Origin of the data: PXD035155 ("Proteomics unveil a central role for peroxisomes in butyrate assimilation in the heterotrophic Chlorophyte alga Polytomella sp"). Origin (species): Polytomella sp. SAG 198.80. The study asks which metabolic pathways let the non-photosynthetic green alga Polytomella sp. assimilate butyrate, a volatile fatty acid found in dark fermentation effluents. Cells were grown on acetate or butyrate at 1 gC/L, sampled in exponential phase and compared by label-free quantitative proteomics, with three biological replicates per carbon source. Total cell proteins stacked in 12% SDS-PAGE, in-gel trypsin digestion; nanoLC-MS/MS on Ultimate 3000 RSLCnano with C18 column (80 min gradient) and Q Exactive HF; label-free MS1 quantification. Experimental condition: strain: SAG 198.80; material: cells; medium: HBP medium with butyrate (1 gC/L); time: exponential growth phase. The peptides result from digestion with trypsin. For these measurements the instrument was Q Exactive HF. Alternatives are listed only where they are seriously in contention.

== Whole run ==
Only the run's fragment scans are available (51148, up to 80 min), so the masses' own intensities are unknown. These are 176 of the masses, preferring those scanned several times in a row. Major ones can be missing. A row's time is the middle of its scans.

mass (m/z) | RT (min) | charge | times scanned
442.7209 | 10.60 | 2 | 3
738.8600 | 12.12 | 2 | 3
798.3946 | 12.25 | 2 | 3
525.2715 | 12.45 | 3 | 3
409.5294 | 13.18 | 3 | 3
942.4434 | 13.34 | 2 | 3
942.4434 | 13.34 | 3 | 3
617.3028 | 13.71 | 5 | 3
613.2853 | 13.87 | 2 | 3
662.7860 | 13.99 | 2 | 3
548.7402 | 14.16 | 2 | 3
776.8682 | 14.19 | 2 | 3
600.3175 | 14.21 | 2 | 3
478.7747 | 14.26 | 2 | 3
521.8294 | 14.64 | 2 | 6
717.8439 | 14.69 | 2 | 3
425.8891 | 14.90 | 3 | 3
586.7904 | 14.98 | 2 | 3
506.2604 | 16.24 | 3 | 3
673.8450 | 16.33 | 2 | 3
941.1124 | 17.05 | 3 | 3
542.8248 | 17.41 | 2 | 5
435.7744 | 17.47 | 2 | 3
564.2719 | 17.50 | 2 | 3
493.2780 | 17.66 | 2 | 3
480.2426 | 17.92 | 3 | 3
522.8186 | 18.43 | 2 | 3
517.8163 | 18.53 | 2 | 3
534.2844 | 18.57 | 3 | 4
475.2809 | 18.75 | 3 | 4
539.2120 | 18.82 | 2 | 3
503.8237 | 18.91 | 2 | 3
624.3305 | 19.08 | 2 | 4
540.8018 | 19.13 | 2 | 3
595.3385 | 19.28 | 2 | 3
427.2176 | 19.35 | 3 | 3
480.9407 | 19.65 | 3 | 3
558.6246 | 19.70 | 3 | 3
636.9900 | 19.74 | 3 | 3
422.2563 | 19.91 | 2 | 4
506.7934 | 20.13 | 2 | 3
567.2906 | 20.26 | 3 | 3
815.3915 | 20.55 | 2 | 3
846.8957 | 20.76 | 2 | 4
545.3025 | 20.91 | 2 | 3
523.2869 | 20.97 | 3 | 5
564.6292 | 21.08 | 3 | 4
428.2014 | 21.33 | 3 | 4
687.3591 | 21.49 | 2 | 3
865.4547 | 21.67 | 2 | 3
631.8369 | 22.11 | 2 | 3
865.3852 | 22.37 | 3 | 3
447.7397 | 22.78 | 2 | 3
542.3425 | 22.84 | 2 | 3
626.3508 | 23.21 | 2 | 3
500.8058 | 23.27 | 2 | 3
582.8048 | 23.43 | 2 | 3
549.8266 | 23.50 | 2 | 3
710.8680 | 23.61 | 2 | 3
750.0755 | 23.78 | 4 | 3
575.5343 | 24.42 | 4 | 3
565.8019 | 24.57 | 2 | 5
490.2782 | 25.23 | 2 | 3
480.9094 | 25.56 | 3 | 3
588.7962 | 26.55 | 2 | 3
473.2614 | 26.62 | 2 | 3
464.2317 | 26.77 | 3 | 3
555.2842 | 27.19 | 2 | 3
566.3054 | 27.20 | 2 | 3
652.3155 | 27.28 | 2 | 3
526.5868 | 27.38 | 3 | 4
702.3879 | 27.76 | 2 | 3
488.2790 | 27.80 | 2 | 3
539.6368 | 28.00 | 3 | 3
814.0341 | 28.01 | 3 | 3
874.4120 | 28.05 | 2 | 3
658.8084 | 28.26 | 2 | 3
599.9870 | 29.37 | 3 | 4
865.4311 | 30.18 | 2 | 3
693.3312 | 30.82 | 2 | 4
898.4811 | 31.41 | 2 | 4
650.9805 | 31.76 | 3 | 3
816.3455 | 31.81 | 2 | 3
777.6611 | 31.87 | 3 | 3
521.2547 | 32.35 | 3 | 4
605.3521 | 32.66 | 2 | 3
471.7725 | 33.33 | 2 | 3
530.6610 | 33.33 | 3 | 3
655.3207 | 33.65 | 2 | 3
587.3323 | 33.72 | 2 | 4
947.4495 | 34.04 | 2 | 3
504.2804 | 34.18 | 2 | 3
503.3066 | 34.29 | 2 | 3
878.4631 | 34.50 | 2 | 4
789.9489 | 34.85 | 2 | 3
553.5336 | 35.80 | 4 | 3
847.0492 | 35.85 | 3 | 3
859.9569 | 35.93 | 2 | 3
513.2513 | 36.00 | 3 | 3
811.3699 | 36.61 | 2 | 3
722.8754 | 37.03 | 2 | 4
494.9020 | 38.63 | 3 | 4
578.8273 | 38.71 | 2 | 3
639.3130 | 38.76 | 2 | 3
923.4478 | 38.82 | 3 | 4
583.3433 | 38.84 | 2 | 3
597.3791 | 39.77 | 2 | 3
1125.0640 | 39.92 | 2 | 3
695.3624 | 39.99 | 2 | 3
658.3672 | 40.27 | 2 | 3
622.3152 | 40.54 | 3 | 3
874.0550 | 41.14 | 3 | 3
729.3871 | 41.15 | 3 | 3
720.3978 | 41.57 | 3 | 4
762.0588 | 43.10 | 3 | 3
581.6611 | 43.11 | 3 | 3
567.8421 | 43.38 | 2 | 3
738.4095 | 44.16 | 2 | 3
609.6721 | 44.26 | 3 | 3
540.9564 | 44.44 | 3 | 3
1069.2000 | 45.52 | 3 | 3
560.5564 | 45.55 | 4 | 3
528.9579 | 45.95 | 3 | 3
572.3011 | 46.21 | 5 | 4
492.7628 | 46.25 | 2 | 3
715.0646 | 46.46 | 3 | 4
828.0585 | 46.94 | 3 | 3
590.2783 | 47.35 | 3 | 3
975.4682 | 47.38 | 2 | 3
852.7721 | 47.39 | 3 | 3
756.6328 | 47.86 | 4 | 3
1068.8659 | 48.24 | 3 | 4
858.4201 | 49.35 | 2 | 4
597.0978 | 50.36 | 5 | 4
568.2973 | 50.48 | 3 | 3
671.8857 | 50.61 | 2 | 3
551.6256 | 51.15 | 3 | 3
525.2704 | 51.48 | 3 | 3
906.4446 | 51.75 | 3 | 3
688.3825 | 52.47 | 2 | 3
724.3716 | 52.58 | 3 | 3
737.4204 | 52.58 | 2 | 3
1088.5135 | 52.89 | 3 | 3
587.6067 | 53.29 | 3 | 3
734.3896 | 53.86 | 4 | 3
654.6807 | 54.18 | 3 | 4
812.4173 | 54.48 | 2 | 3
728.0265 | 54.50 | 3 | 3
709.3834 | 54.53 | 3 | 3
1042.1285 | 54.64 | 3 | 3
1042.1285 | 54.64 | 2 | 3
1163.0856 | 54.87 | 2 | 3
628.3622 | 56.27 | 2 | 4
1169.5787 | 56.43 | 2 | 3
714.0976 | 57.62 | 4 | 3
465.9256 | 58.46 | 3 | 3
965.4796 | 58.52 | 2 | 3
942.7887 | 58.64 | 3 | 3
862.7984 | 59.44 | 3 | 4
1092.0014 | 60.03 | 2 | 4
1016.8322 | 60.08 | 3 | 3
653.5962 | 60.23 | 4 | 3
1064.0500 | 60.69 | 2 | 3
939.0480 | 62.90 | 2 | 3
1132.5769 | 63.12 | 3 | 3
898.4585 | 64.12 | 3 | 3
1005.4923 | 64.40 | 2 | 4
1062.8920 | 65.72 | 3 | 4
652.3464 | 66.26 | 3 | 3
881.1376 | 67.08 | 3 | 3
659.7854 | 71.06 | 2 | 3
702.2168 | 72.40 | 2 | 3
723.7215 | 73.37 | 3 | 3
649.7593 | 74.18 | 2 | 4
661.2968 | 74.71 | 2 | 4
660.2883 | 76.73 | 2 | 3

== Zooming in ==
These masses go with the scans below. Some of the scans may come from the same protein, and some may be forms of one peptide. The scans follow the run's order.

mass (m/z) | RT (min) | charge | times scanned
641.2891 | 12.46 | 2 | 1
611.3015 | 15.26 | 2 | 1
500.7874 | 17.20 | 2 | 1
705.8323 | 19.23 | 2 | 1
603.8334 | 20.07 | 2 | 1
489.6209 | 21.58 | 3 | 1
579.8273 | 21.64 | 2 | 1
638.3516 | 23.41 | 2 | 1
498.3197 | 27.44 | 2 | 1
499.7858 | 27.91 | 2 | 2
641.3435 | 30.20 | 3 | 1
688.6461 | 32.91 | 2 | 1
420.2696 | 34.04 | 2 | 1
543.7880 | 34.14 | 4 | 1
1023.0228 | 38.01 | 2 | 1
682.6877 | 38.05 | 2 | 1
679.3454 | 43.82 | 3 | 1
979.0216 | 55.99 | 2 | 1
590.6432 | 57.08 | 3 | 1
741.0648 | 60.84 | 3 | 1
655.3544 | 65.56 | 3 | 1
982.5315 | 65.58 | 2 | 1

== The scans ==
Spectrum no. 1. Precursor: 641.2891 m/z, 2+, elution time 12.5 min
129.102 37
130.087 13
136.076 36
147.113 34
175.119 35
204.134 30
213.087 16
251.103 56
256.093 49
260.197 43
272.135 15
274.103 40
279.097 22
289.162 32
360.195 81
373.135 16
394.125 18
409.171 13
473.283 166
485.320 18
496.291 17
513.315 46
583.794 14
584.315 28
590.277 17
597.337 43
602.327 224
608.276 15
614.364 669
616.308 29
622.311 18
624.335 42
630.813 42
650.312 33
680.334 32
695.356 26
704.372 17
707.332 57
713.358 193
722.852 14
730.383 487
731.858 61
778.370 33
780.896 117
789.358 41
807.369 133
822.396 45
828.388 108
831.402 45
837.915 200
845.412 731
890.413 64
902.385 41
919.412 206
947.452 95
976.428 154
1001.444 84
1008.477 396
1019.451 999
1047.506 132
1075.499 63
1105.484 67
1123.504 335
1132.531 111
Fragment ions:
175.119  y1 +R
289.162  y2 +N
473.283  y4 +LA
602.327  y5 +E
730.383  y6 +Q
845.412  y7 +D
1008.477  y8 +Y
1123.504  y9 +D
274.103  b3 +ASD
272.135  y2-NH3
584.315  y5-H2O
713.358  y6-NH3
828.388  y7-NH3
1105.484  y9-H2O
256.093  b3-H2O
251.103  DY-CO internal
279.097  DY internal
373.135  DQE internal
394.125  DYD internal
136.076  imm(Y)
Best candidate: ASDYDQELANR
Reliability: 99%
Next best: none in contention
From: Uncharacterized protein (PPAR00522_LOCUS21450, A0A7S0VSX0, Polytomella parva)

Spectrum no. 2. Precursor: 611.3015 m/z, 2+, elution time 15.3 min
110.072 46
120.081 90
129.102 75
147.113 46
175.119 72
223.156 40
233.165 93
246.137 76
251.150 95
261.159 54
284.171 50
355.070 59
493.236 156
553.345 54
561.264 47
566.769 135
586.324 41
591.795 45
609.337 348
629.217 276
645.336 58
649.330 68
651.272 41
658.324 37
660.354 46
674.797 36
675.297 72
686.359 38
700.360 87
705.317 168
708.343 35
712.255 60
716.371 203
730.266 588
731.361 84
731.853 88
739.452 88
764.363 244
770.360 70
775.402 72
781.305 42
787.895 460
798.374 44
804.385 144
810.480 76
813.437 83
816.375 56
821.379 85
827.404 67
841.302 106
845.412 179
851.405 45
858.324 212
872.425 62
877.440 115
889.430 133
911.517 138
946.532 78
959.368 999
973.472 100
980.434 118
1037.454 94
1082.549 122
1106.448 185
Fragment ions:
147.113  y1 +K
649.330  y5
764.363  y6 +D
877.440  y7 +L
129.102  y1-H2O
700.360  y6-CH4SO
973.472  y8-CH4SO
Best candidate: IAC(cam)LDM(ox)NLQK
Reliability: 90%
Next best: none in contention
From: T-complex protein 1 subunit alpha (PPAR00522_LOCUS1651, A0A7S0UNY5, Polytomella parva)

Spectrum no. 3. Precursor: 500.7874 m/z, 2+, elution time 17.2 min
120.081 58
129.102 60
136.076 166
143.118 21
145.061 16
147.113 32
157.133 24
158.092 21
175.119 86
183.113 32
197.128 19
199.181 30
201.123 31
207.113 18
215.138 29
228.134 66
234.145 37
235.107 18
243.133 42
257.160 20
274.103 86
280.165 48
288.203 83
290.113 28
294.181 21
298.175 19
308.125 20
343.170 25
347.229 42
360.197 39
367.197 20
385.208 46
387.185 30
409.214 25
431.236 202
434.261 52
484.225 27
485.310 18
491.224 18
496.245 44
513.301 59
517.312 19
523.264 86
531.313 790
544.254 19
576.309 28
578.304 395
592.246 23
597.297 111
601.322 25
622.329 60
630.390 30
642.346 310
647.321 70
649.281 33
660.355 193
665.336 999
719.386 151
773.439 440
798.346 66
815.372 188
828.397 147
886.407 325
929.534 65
Fragment ions:
147.113  y1 +K
234.145  y2 +S
347.229  y3 +L
434.261  y4 +S
531.313  y5 +P
660.355  y6 +E
773.439  y7 +L
929.534  y9 +GV
228.134  b3 +AGV
129.102  y1-H2O
513.301  y5-H2O
642.346  y6-H2O
280.165  PSL-H2O internal
298.175  PSL internal
385.208  PSLS internal
Best candidate: AGVLEPSLSK
Reliability: 99%
Next best: none in contention
From: T-complex protein 1 subunit alpha (PPAR00522_LOCUS1651, A0A7S0UNY5, Polytomella parva)

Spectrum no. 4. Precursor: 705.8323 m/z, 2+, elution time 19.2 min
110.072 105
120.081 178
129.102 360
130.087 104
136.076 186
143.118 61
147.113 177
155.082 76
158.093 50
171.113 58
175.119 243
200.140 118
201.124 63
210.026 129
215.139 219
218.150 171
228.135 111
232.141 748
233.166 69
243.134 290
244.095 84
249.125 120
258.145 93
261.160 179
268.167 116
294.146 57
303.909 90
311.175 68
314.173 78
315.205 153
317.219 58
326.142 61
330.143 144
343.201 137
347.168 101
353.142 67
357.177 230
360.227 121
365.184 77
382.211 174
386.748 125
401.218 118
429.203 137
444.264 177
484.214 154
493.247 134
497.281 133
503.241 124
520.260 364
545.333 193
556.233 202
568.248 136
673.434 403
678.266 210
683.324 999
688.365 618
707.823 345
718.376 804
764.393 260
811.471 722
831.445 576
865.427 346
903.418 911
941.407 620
Fragment ions:
147.113  y1 +K
360.227  y3 +NV
520.260  y4 +C(cam)
683.324  y5 +Y
941.407  y7 +EE
243.134  b2 +IE
357.177  b3 +N
129.102  y1-H2O
130.087  y1-NH3
343.201  y3-NH3
215.139  a2
136.076  imm(Y)
Best candidate: IENLEEYC(cam)NVK
Reliability: 99%
Next best: none in contention
From: Dynein assembly factor 1, axonemal homolog (PPAR00522_LOCUS18944, A0A7S0VF47, Polytomella parva)

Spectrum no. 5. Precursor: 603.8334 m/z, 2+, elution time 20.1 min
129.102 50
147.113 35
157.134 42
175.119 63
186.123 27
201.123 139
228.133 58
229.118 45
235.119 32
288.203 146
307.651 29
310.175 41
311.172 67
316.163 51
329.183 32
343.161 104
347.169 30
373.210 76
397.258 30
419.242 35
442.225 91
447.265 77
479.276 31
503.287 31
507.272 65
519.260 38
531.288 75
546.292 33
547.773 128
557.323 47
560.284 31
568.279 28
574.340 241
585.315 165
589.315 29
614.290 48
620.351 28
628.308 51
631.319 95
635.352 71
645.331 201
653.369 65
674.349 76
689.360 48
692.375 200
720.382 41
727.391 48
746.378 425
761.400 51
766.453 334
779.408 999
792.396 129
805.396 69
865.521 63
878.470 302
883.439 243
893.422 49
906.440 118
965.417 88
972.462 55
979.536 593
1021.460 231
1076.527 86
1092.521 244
Fragment ions:
175.119  y1 +R
288.203  y2 +I
419.242  y3 +M
692.375  y6 +SSV
779.408  y7 +S
878.470  y8 +V
979.536  y9 +T
228.133  b2 +LN
329.183  b3 +T
689.360  b7
761.400  y7-H2O
1076.527  y10-NH3
311.172  b3-H2O
Best candidate: LNTVSSSVMIR
Reliability: 90%
Next best: none in contention
From: Uncharacterized protein (PPAR00522_LOCUS21450, A0A7S0VSX0, Polytomella parva)

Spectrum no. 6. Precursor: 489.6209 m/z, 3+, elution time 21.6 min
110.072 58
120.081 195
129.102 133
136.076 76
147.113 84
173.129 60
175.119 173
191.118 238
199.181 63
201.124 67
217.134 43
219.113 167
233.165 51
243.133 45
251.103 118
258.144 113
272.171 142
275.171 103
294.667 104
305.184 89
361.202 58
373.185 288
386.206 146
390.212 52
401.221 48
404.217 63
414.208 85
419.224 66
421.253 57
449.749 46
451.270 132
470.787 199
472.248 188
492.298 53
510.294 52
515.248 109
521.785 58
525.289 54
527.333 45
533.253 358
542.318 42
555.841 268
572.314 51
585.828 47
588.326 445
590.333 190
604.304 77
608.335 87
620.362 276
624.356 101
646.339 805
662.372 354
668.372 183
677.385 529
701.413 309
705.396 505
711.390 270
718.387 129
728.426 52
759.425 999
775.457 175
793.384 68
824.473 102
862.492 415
Fragment ions:
175.119  y1 +R
542.318  y5
728.426  y7 +SV
421.253  y8(2+) +I
470.787  y9(2+) +V
527.333  y10(2+) +I
555.841  y11(2+) +G
620.362  y12(2+) +E
677.385  y13(2+) +N
525.289  y5-NH3
624.356  y6-NH3
711.390  y7-NH3
824.473  y8-NH3
668.372  y13-H2O(2+)
608.335  b6-H2O
Best candidate: INEGIVISVGPGRR
Reliability: 99%
Next best: none in contention
From: Protein groES (PPAR00522_LOCUS13549, A0A7S0V5Z7, Polytomella parva)

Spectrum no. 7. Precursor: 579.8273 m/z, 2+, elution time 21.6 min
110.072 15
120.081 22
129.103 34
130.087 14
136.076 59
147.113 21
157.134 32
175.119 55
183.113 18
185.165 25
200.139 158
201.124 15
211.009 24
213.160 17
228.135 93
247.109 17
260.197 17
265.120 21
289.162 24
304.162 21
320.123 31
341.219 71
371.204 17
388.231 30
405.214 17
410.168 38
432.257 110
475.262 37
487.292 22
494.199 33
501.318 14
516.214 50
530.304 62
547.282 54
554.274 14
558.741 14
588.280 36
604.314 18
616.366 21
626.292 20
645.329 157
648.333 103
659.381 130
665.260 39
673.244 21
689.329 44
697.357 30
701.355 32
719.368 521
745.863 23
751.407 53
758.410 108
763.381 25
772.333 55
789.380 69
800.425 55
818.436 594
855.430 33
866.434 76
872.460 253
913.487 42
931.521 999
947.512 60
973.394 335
Fragment ions:
175.119  y1 +R
304.162  y2 +E
432.257  y3 +K
547.282  y4 +D
818.436  y7 +SAI
931.521  y8 +L
228.135  b2 +NL
341.219  b3 +L
800.425  y7-H2O
200.139  a2
183.113  LS-H2O internal
201.124  LS internal
Best candidate: NLLSAIDKER
Reliability: 75%
Next best: none of these 25%

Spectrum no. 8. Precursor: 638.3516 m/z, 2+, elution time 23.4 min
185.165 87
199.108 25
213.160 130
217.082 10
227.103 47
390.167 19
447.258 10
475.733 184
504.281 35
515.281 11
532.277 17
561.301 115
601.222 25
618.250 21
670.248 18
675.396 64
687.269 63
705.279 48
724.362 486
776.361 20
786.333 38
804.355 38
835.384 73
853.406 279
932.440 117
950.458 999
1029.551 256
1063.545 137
Fragment ions:
447.258  y4
504.281  y5 +G
561.301  y6 +G
724.362  y7 +Y
853.406  y8 +E
950.458  y9 +P
475.733  y9(2+)
1063.545  y10 +L
532.277  y10(2+)
213.160  b2 +VL
932.440  y9-H2O
185.165  a2
199.108  PE-CO internal
227.103  PE internal
390.167  PEY internal
618.250  PEYGGN internal
Best candidate: VLLPEYGGNSVK
Reliability: 99%
Next best: none in contention
From: Protein groES (PPAR00522_LOCUS13549, A0A7S0V5Z7, Polytomella parva)

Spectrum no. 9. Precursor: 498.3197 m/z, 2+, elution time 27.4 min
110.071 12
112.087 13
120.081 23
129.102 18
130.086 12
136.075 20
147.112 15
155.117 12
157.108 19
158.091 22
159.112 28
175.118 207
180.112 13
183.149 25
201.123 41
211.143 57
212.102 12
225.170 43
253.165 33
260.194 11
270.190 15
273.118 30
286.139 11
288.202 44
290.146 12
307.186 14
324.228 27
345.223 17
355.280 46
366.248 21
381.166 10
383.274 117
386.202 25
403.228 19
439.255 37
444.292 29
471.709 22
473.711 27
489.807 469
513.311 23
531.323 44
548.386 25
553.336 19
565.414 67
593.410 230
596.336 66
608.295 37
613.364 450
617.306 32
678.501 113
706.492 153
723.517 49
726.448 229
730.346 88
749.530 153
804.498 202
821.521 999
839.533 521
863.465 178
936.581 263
Fragment ions:
175.118  y1 +R
290.146  y2 +D
403.228  y3 +L
613.364  y5 +PL
307.186  y5(2+)
726.448  y6 +I
839.533  y7 +L
270.190  b2 +RL
383.274  b3 +I
593.410  b5 +PL
706.492  b6 +L
821.521  b7 +D
157.108  y1-H2O
158.091  y1-NH3
273.118  y2-NH3
386.202  y3-NH3
596.336  y5-NH3
253.165  b2-NH3
366.248  b3-NH3
288.202  b5-H2O(2+)
804.498  b7-NH3
355.280  a3
565.414  a5
678.501  a6
489.807  p-NH3(2+)
183.149  IP-CO internal
211.143  IP internal
324.228  LIP internal
439.255  PLLD internal
112.087  imm(R-NH3)
Best candidate: RLIPLLDR
Reliability: 99%
Next best: none in contention
From: Protein groES (PPAR00522_LOCUS13549, A0A7S0V5Z7, Polytomella parva)

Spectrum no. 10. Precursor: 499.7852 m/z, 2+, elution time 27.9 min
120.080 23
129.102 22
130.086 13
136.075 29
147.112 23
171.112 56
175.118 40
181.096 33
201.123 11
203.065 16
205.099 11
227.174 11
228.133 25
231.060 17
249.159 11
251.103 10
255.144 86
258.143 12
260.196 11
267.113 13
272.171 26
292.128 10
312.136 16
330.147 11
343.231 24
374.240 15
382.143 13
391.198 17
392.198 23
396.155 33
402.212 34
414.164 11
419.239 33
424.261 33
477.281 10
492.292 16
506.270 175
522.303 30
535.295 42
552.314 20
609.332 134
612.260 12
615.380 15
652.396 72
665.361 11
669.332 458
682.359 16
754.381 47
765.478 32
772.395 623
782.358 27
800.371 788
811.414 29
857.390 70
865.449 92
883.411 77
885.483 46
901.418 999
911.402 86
Fragment ions:
175.118  y1 +R
522.303  y4 +YLA
609.332  y5 +S
772.395  y6 +Y
885.483  y7 +I
227.174  b2 +LI
754.381  y6-H2O
396.155  YSY-H2O internal
414.164  YSY internal
136.075  imm(Y)
Best candidate: LIYSYLAR
Reliability: 99%
Next best: none in contention
From: Uncharacterized protein (PPAR00522_LOCUS21450, A0A7S0VSX0, Polytomella parva)

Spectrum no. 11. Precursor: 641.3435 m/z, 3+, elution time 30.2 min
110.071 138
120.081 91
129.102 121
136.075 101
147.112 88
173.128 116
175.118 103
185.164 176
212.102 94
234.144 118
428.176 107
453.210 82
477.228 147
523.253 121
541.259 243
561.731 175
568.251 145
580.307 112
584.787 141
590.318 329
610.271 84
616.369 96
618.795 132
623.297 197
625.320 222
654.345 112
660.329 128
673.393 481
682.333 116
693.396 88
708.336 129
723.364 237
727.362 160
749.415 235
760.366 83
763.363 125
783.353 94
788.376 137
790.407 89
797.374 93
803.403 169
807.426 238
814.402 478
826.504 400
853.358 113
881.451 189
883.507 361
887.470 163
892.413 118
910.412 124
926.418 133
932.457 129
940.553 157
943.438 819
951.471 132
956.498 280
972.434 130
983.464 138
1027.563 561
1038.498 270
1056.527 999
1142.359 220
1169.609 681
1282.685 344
Fragment ions:
147.112  y1 +K
477.228  y4 +NTD
814.402  y7 +SHI
943.438  y8 +E
1056.527  y9 +L
1169.609  y10 +L
1282.685  y11 +L
129.102  y1-H2O
797.374  y7-NH3
926.418  y8-NH3
623.297  b6-NH3
185.164  a2
428.176  PNSE internal
541.259  PNSEL internal
654.345  PNSELL internal
110.071  imm(H)
Best candidate: IVPNSELLLESHINTDK
Reliability: 99%
Next best: none in contention
From: Uncharacterized protein (PPAR00522_LOCUS21450, A0A7S0VSX0, Polytomella parva)

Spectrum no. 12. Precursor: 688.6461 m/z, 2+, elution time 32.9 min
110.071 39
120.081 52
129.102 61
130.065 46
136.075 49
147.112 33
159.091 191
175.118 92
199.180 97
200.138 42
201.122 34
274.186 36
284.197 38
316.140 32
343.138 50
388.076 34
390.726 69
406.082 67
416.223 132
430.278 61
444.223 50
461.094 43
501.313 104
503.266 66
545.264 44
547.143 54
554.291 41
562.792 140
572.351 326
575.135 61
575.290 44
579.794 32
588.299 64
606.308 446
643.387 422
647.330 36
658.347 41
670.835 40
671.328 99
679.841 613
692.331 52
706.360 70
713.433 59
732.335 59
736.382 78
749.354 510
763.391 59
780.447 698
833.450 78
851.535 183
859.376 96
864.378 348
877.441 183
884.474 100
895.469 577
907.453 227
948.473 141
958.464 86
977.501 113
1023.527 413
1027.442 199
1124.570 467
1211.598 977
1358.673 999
Fragment ions: none made
Best candidate: no confident match

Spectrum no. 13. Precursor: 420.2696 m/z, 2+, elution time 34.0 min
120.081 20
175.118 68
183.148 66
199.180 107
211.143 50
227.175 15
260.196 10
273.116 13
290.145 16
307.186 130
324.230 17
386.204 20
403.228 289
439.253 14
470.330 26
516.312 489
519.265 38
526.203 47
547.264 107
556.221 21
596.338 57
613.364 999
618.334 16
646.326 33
Compared with scan 9, the neutral mass is about 156.10 Da lighter. The peaks in common include scan 9's y1, y2, y3, y5 and y5(2+). Moved by the same mass: scan 9's b3 to 227.175 (b2 here).
Fragment ions:
175.118  y1 +R
290.145  y2 +D
403.228  y3 +L
516.312  y4 +L
613.364  y5 +P
307.186  y5(2+)
227.175  b2 +LI
324.230  b3 +P
273.116  y2-NH3
386.204  y3-NH3
596.338  y5-NH3
199.180  a2
183.148  IP-CO internal
211.143  IP internal
439.253  PLLD internal
Best candidate: LIPLLDR
Reliability: 99%
Next best: none in contention
From: Protein groES (PPAR00522_LOCUS13549, A0A7S0V5Z7, Polytomella parva)

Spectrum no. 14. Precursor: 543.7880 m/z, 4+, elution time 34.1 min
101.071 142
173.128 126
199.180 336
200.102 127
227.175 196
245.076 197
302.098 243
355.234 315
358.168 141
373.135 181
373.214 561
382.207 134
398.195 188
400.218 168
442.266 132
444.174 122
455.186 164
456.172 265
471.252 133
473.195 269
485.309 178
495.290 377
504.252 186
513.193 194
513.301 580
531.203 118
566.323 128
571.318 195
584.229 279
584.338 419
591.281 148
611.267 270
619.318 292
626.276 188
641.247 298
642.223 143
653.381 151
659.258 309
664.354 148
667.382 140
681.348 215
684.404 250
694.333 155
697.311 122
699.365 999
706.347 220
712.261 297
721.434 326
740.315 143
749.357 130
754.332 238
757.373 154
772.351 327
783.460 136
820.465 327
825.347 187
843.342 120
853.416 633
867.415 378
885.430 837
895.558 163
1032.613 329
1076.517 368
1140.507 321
Fragment ions: none made
Best candidate: unassigned

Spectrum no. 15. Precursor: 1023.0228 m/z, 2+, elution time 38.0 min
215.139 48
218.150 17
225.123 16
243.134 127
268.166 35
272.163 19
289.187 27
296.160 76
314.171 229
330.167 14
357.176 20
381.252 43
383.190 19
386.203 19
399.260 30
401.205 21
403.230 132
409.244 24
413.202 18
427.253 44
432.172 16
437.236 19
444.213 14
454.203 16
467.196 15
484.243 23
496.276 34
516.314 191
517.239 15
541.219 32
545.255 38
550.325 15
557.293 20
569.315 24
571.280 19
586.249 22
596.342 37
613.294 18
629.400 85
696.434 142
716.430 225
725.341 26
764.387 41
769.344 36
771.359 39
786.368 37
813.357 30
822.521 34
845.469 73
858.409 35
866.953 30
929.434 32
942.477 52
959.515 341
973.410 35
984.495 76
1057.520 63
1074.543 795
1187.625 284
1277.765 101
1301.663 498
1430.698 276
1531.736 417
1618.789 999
Fragment ions:
218.150  y2 +AK
289.187  y3 +A
403.230  y4 +N
516.314  y5 +L
629.400  y6 +L
716.430  y7 +S
845.469  y8 +E
959.515  y9 +N
1074.543  y10 +D
1187.625  y11 +I
1301.663  y12 +N
1618.789  y15 +STE
243.134  b2 +EL
314.171  b3 +A
427.253  b4 +I
272.163  y3-NH3
386.203  y4-NH3
1057.520  y10-NH3
225.123  b2-H2O
296.160  b3-H2O
409.244  b4-H2O
496.276  b5-H2O
215.139  a2
399.260  a4
330.167  ESL internal
357.176  ENI internal
432.172  STEN internal
Best candidate: ELAISTENIDNESLLNAAK
Reliability: 99%
Next best: none in contention
From: T-complex protein 1 subunit alpha (PPAR00522_LOCUS1651, A0A7S0UNY5, Polytomella parva)

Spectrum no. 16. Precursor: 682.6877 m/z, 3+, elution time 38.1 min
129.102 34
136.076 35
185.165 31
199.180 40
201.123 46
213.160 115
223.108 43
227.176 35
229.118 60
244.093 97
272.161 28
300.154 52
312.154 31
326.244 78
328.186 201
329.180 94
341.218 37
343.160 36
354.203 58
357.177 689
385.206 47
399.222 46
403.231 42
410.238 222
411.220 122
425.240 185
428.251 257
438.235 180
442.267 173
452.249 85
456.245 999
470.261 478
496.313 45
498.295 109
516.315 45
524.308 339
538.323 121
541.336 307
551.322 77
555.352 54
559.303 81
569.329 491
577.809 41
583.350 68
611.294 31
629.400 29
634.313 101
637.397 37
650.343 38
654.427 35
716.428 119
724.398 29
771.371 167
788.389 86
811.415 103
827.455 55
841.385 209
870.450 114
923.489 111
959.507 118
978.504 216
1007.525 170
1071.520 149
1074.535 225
Fragment ions:
403.231  y4
516.315  y5 +L
629.400  y6 +L
716.428  y7 +S
959.507  y9 +NE
1074.535  y10 +D
129.102  y1-H2O
201.123  y2-NH3
272.161  y3-NH3
827.455  y8-H2O
841.385  b8-NH3
Best candidate: ELAISTENIDNESLLNAAK isolated at M+1
Reliability: 85%
Next best: none of these 15%
From: T-complex protein 1 subunit alpha (PPAR00522_LOCUS1651, A0A7S0UNY5, Polytomella parva)

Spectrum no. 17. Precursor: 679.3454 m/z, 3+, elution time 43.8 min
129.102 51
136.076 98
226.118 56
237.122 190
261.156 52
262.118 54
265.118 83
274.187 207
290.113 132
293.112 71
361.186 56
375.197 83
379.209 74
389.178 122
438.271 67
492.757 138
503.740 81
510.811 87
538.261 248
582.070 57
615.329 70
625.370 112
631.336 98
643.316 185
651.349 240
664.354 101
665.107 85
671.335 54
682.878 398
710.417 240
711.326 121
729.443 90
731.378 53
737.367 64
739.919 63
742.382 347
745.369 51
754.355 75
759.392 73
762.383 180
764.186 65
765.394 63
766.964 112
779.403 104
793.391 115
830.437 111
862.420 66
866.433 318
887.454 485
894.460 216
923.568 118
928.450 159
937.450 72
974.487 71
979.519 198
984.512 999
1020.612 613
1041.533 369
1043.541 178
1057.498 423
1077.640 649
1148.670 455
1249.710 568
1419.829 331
Fragment ions:
261.156  y2 +NK
375.197  y3 +N
538.261  y4 +Y
651.349  y5 +L
779.403  y6 +Q
866.433  y7 +S
979.519  y8 +L
265.118  b2 +TY
643.316  b5 +LQH
742.382  b6 +V
928.450  b7 +W
1057.498  b8 +E
129.102  y1-H2O
762.383  y6-NH3
237.122  a2
379.209  LQH internal
136.076  imm(Y)
Best candidate: TYLQHVWELSQLYNNK
Reliability: 99%
Next best: none in contention
From: Uncharacterized protein (PPAR00522_LOCUS21450, A0A7S0VSX0, Polytomella parva)

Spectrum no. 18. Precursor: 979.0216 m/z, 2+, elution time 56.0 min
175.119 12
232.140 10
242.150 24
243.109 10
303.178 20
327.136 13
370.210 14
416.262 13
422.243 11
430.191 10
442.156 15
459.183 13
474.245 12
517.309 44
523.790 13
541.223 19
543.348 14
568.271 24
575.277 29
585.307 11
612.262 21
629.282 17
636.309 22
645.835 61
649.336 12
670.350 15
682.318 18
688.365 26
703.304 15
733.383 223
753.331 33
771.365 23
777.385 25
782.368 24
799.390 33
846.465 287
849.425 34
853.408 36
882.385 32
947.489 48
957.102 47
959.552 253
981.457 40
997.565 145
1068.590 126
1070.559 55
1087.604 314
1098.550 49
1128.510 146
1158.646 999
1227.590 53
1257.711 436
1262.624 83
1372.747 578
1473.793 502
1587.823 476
Fragment ions:
175.119  y1 +R
232.140  y2 +G
303.178  y3 +A
416.262  y4 +I
517.309  y5 +T
733.383  y7 +SE
846.465  y8 +L
959.552  y9 +L
1087.604  y10 +Q
1158.646  y11 +A
1257.711  y12 +V
1372.747  y13 +D
1473.793  y14 +T
1587.823  y15 +N
242.150  b3 +AGI
370.210  b4 +Q
585.307  b6 +NT
799.390  b8 +DV
568.271  b6-NH3
682.318  b7-H2O
782.368  b8-NH3
853.408  b9-NH3
981.457  b10-NH3
243.109  QN internal
430.191  NTDV internal
459.183  QNTD internal
Best candidate: AGIQNTDVAQLLSETIAGR
Reliability: 99%
Next best: none in contention
From: Uncharacterized protein (PPAR00522_LOCUS21450, A0A7S0VSX0, Polytomella parva)

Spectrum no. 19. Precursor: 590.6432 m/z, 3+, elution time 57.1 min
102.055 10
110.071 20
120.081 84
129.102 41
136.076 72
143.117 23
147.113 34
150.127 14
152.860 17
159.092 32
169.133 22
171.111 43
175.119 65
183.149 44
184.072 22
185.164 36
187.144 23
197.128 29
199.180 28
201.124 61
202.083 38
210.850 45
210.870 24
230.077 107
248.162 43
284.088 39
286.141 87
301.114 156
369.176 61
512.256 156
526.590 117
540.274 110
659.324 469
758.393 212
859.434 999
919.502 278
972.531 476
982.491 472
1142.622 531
Fragment ions:
175.119  y1 +R
512.256  y4 +HAE
659.324  y5 +F
758.393  y6 +V
859.434  y7 +T
972.531  y8 +L
1142.622  y10 +GL
230.077  b2 +ND
301.114  b3 +A
284.088  b3-NH3
202.083  a2
143.117  AV-CO internal
171.111  AV internal
201.124  TV internal
286.141  DAV internal
102.055  imm(E)
110.071  imm(H)
120.081  imm(F)
Best candidate: NDAVLDGLLTVFHAER
Reliability: 99%
Next best: none in contention
From: Pyruvate kinase (PPAR00522_LOCUS6459, A0A7S0US26, Polytomella parva)

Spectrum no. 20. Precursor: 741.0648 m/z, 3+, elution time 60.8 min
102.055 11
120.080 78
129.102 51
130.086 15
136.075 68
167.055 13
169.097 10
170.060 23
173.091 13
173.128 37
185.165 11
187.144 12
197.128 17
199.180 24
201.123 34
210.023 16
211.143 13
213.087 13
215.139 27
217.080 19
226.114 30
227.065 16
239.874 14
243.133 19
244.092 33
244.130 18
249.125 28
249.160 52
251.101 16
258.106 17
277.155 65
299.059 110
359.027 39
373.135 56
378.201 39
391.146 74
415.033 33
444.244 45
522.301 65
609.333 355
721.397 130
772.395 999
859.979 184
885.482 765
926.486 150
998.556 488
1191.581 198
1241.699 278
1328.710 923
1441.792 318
Compared with scan 10, the neutral mass is about 1222.62 Da heavier. The peaks in common include scan 10's y4, y5, y6 and y7.
Fragment ions:
522.301  y4
609.333  y5 +S
772.395  y6 +Y
885.482  y7 +I
998.556  y8 +L
1241.699  y10 +DK
1328.710  y11 +S
1441.792  y12 +L
721.397  y12(2+)
391.146  b4
373.135  b4-H2O
173.128  LS-CO internal
187.144  TL-CO internal
197.128  TL-H2O internal
201.123  LS internal
215.139  TL internal
217.080  DT internal
249.160  LY-CO internal
251.101  YS internal
277.155  LY internal
378.201  TLY internal
444.244  LSDK internal
136.075  imm(Y)
Best candidate: SSDTLYLLSDKLIYSYLAR
Reliability: 99%
Next best: none in contention
From: Uncharacterized protein (PPAR00522_LOCUS21450, A0A7S0VSX0, Polytomella parva)

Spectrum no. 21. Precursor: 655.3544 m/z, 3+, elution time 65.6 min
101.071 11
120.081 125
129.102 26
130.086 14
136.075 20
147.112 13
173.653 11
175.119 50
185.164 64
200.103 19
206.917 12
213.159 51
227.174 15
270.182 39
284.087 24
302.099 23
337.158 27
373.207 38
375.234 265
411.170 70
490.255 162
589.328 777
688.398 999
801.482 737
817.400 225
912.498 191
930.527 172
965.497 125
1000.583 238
Fragment ions:
175.119  y1 +R
375.234  y3 +SI
490.255  y4 +D
589.328  y5 +V
688.398  y6 +V
801.482  y7 +L
1000.583  y9 +AQ
213.159  b2 +IV
270.182  b3 +G
817.400  b8
912.498  y8-NH3
185.164  a2
200.103  AQ internal
284.087  EGD-H2O internal
302.099  EGD internal
101.071  imm(Q)
120.081  imm(F)
Best candidate: IVGVEGDFFAQLVVDSIR
Reliability: 99%
Next best: none in contention
From: T-complex protein 1 subunit alpha (PPAR00522_LOCUS1651, A0A7S0UNY5, Polytomella parva)

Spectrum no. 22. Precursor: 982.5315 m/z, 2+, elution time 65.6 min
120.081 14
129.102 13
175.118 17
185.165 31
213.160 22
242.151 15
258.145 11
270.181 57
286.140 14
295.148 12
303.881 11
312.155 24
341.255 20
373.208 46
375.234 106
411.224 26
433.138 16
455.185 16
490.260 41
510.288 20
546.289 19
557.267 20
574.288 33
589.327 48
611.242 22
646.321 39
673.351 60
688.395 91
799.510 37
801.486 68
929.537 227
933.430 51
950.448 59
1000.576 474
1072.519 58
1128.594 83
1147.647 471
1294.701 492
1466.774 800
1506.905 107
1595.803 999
The same neutral mass as scan 21, at another charge and at about the same time. The peaks in common include that scan's b3, y1, y3, y4, y5, y6, y7 and y9.
Fragment ions:
175.118  y1 +R
375.234  y3 +SI
490.260  y4 +D
589.327  y5 +V
688.395  y6 +V
801.486  y7 +L
929.537  y8 +Q
1000.576  y9 +A
1147.647  y10 +F
1294.701  y11 +F
1466.774  y13 +GD
1595.803  y14 +E
213.160  b2 +IV
270.181  b3 +G
185.165  a2
242.151  QL internal
286.140  GVE internal
120.081  imm(F)
Best candidate: IVGVEGDFFAQLVVDSIR
Reliability: 99%
Next best: none in contention
From: T-complex protein 1 subunit alpha (PPAR00522_LOCUS1651, A0A7S0UNY5, Polytomella parva)

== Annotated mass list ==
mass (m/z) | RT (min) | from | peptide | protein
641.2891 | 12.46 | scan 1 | ASDYDQELANR | Uncharacterized protein (A0A7S0VSX0)
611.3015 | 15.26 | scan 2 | IAC(cam)LDM(ox)NLQK | T-complex protein 1 subunit alpha (A0A7S0UNY5)
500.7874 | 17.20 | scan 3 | AGVLEPSLSK | T-complex protein 1 subunit alpha (A0A7S0UNY5)
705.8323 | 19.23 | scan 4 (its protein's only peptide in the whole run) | IENLEEYC(cam)NVK | Dynein assembly factor 1, axonemal homolog (A0A7S0VF47) (rests on one peptide)
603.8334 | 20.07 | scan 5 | LNTVSSSVMIR | Uncharacterized protein (A0A7S0VSX0)
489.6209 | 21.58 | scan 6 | INEGIVISVGPGRR | Protein groES (A0A7S0V5Z7)
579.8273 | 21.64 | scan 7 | NLLSAIDKER (uncertain) | -
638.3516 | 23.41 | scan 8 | VLLPEYGGNSVK | Protein groES (A0A7S0V5Z7)
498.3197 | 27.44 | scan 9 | RLIPLLDR | Protein groES (A0A7S0V5Z7)
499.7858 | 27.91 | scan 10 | LIYSYLAR | Uncharacterized protein (A0A7S0VSX0)
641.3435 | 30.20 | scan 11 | IVPNSELLLESHINTDK | Uncharacterized protein (A0A7S0VSX0)
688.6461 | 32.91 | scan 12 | unknown | -
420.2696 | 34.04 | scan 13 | LIPLLDR | Protein groES (A0A7S0V5Z7)
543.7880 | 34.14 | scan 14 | unknown | -
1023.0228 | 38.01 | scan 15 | ELAISTENIDNESLLNAAK | T-complex protein 1 subunit alpha (A0A7S0UNY5)
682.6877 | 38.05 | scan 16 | ELAISTENIDNESLLNAAK isolated at M+1 | T-complex protein 1 subunit alpha (A0A7S0UNY5)
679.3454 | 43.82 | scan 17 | TYLQHVWELSQLYNNK | Uncharacterized protein (A0A7S0VSX0)
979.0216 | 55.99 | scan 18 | AGIQNTDVAQLLSETIAGR | Uncharacterized protein (A0A7S0VSX0)
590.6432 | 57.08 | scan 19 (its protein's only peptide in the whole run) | NDAVLDGLLTVFHAER | Pyruvate kinase (A0A7S0US26) (rests on one peptide)
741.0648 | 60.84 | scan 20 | SSDTLYLLSDKLIYSYLAR | Uncharacterized protein (A0A7S0VSX0)
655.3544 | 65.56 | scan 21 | IVGVEGDFFAQLVVDSIR | T-complex protein 1 subunit alpha (A0A7S0UNY5)
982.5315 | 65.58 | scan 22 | IVGVEGDFFAQLVVDSIR | T-complex protein 1 subunit alpha (A0A7S0UNY5)

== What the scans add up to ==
- Scans 1, 5, 10, 11, 17, 18 and 20: 7 peptides of Uncharacterized protein (PPAR00522_LOCUS21450, A0A7S0VSX0, Polytomella parva). These scans cover residues 81-107, 117-127, 162-197 and 346-364 of its 418 residues.
- Scans 2, 3, 15, 16, 21 and 22: 4 peptides of T-complex protein 1 subunit alpha (PPAR00522_LOCUS1651, A0A7S0UNY5, Polytomella parva). These scans cover residues 141-159, 166-183, 241-250 and 510-519 of its 550 residues.
- Scans 6, 8, 9 and 13: 4 peptides of Protein groES (PPAR00522_LOCUS13549, A0A7S0V5Z7, Polytomella parva). These scans cover residues 4-11, 37-50 and 67-78 of its 98 residues.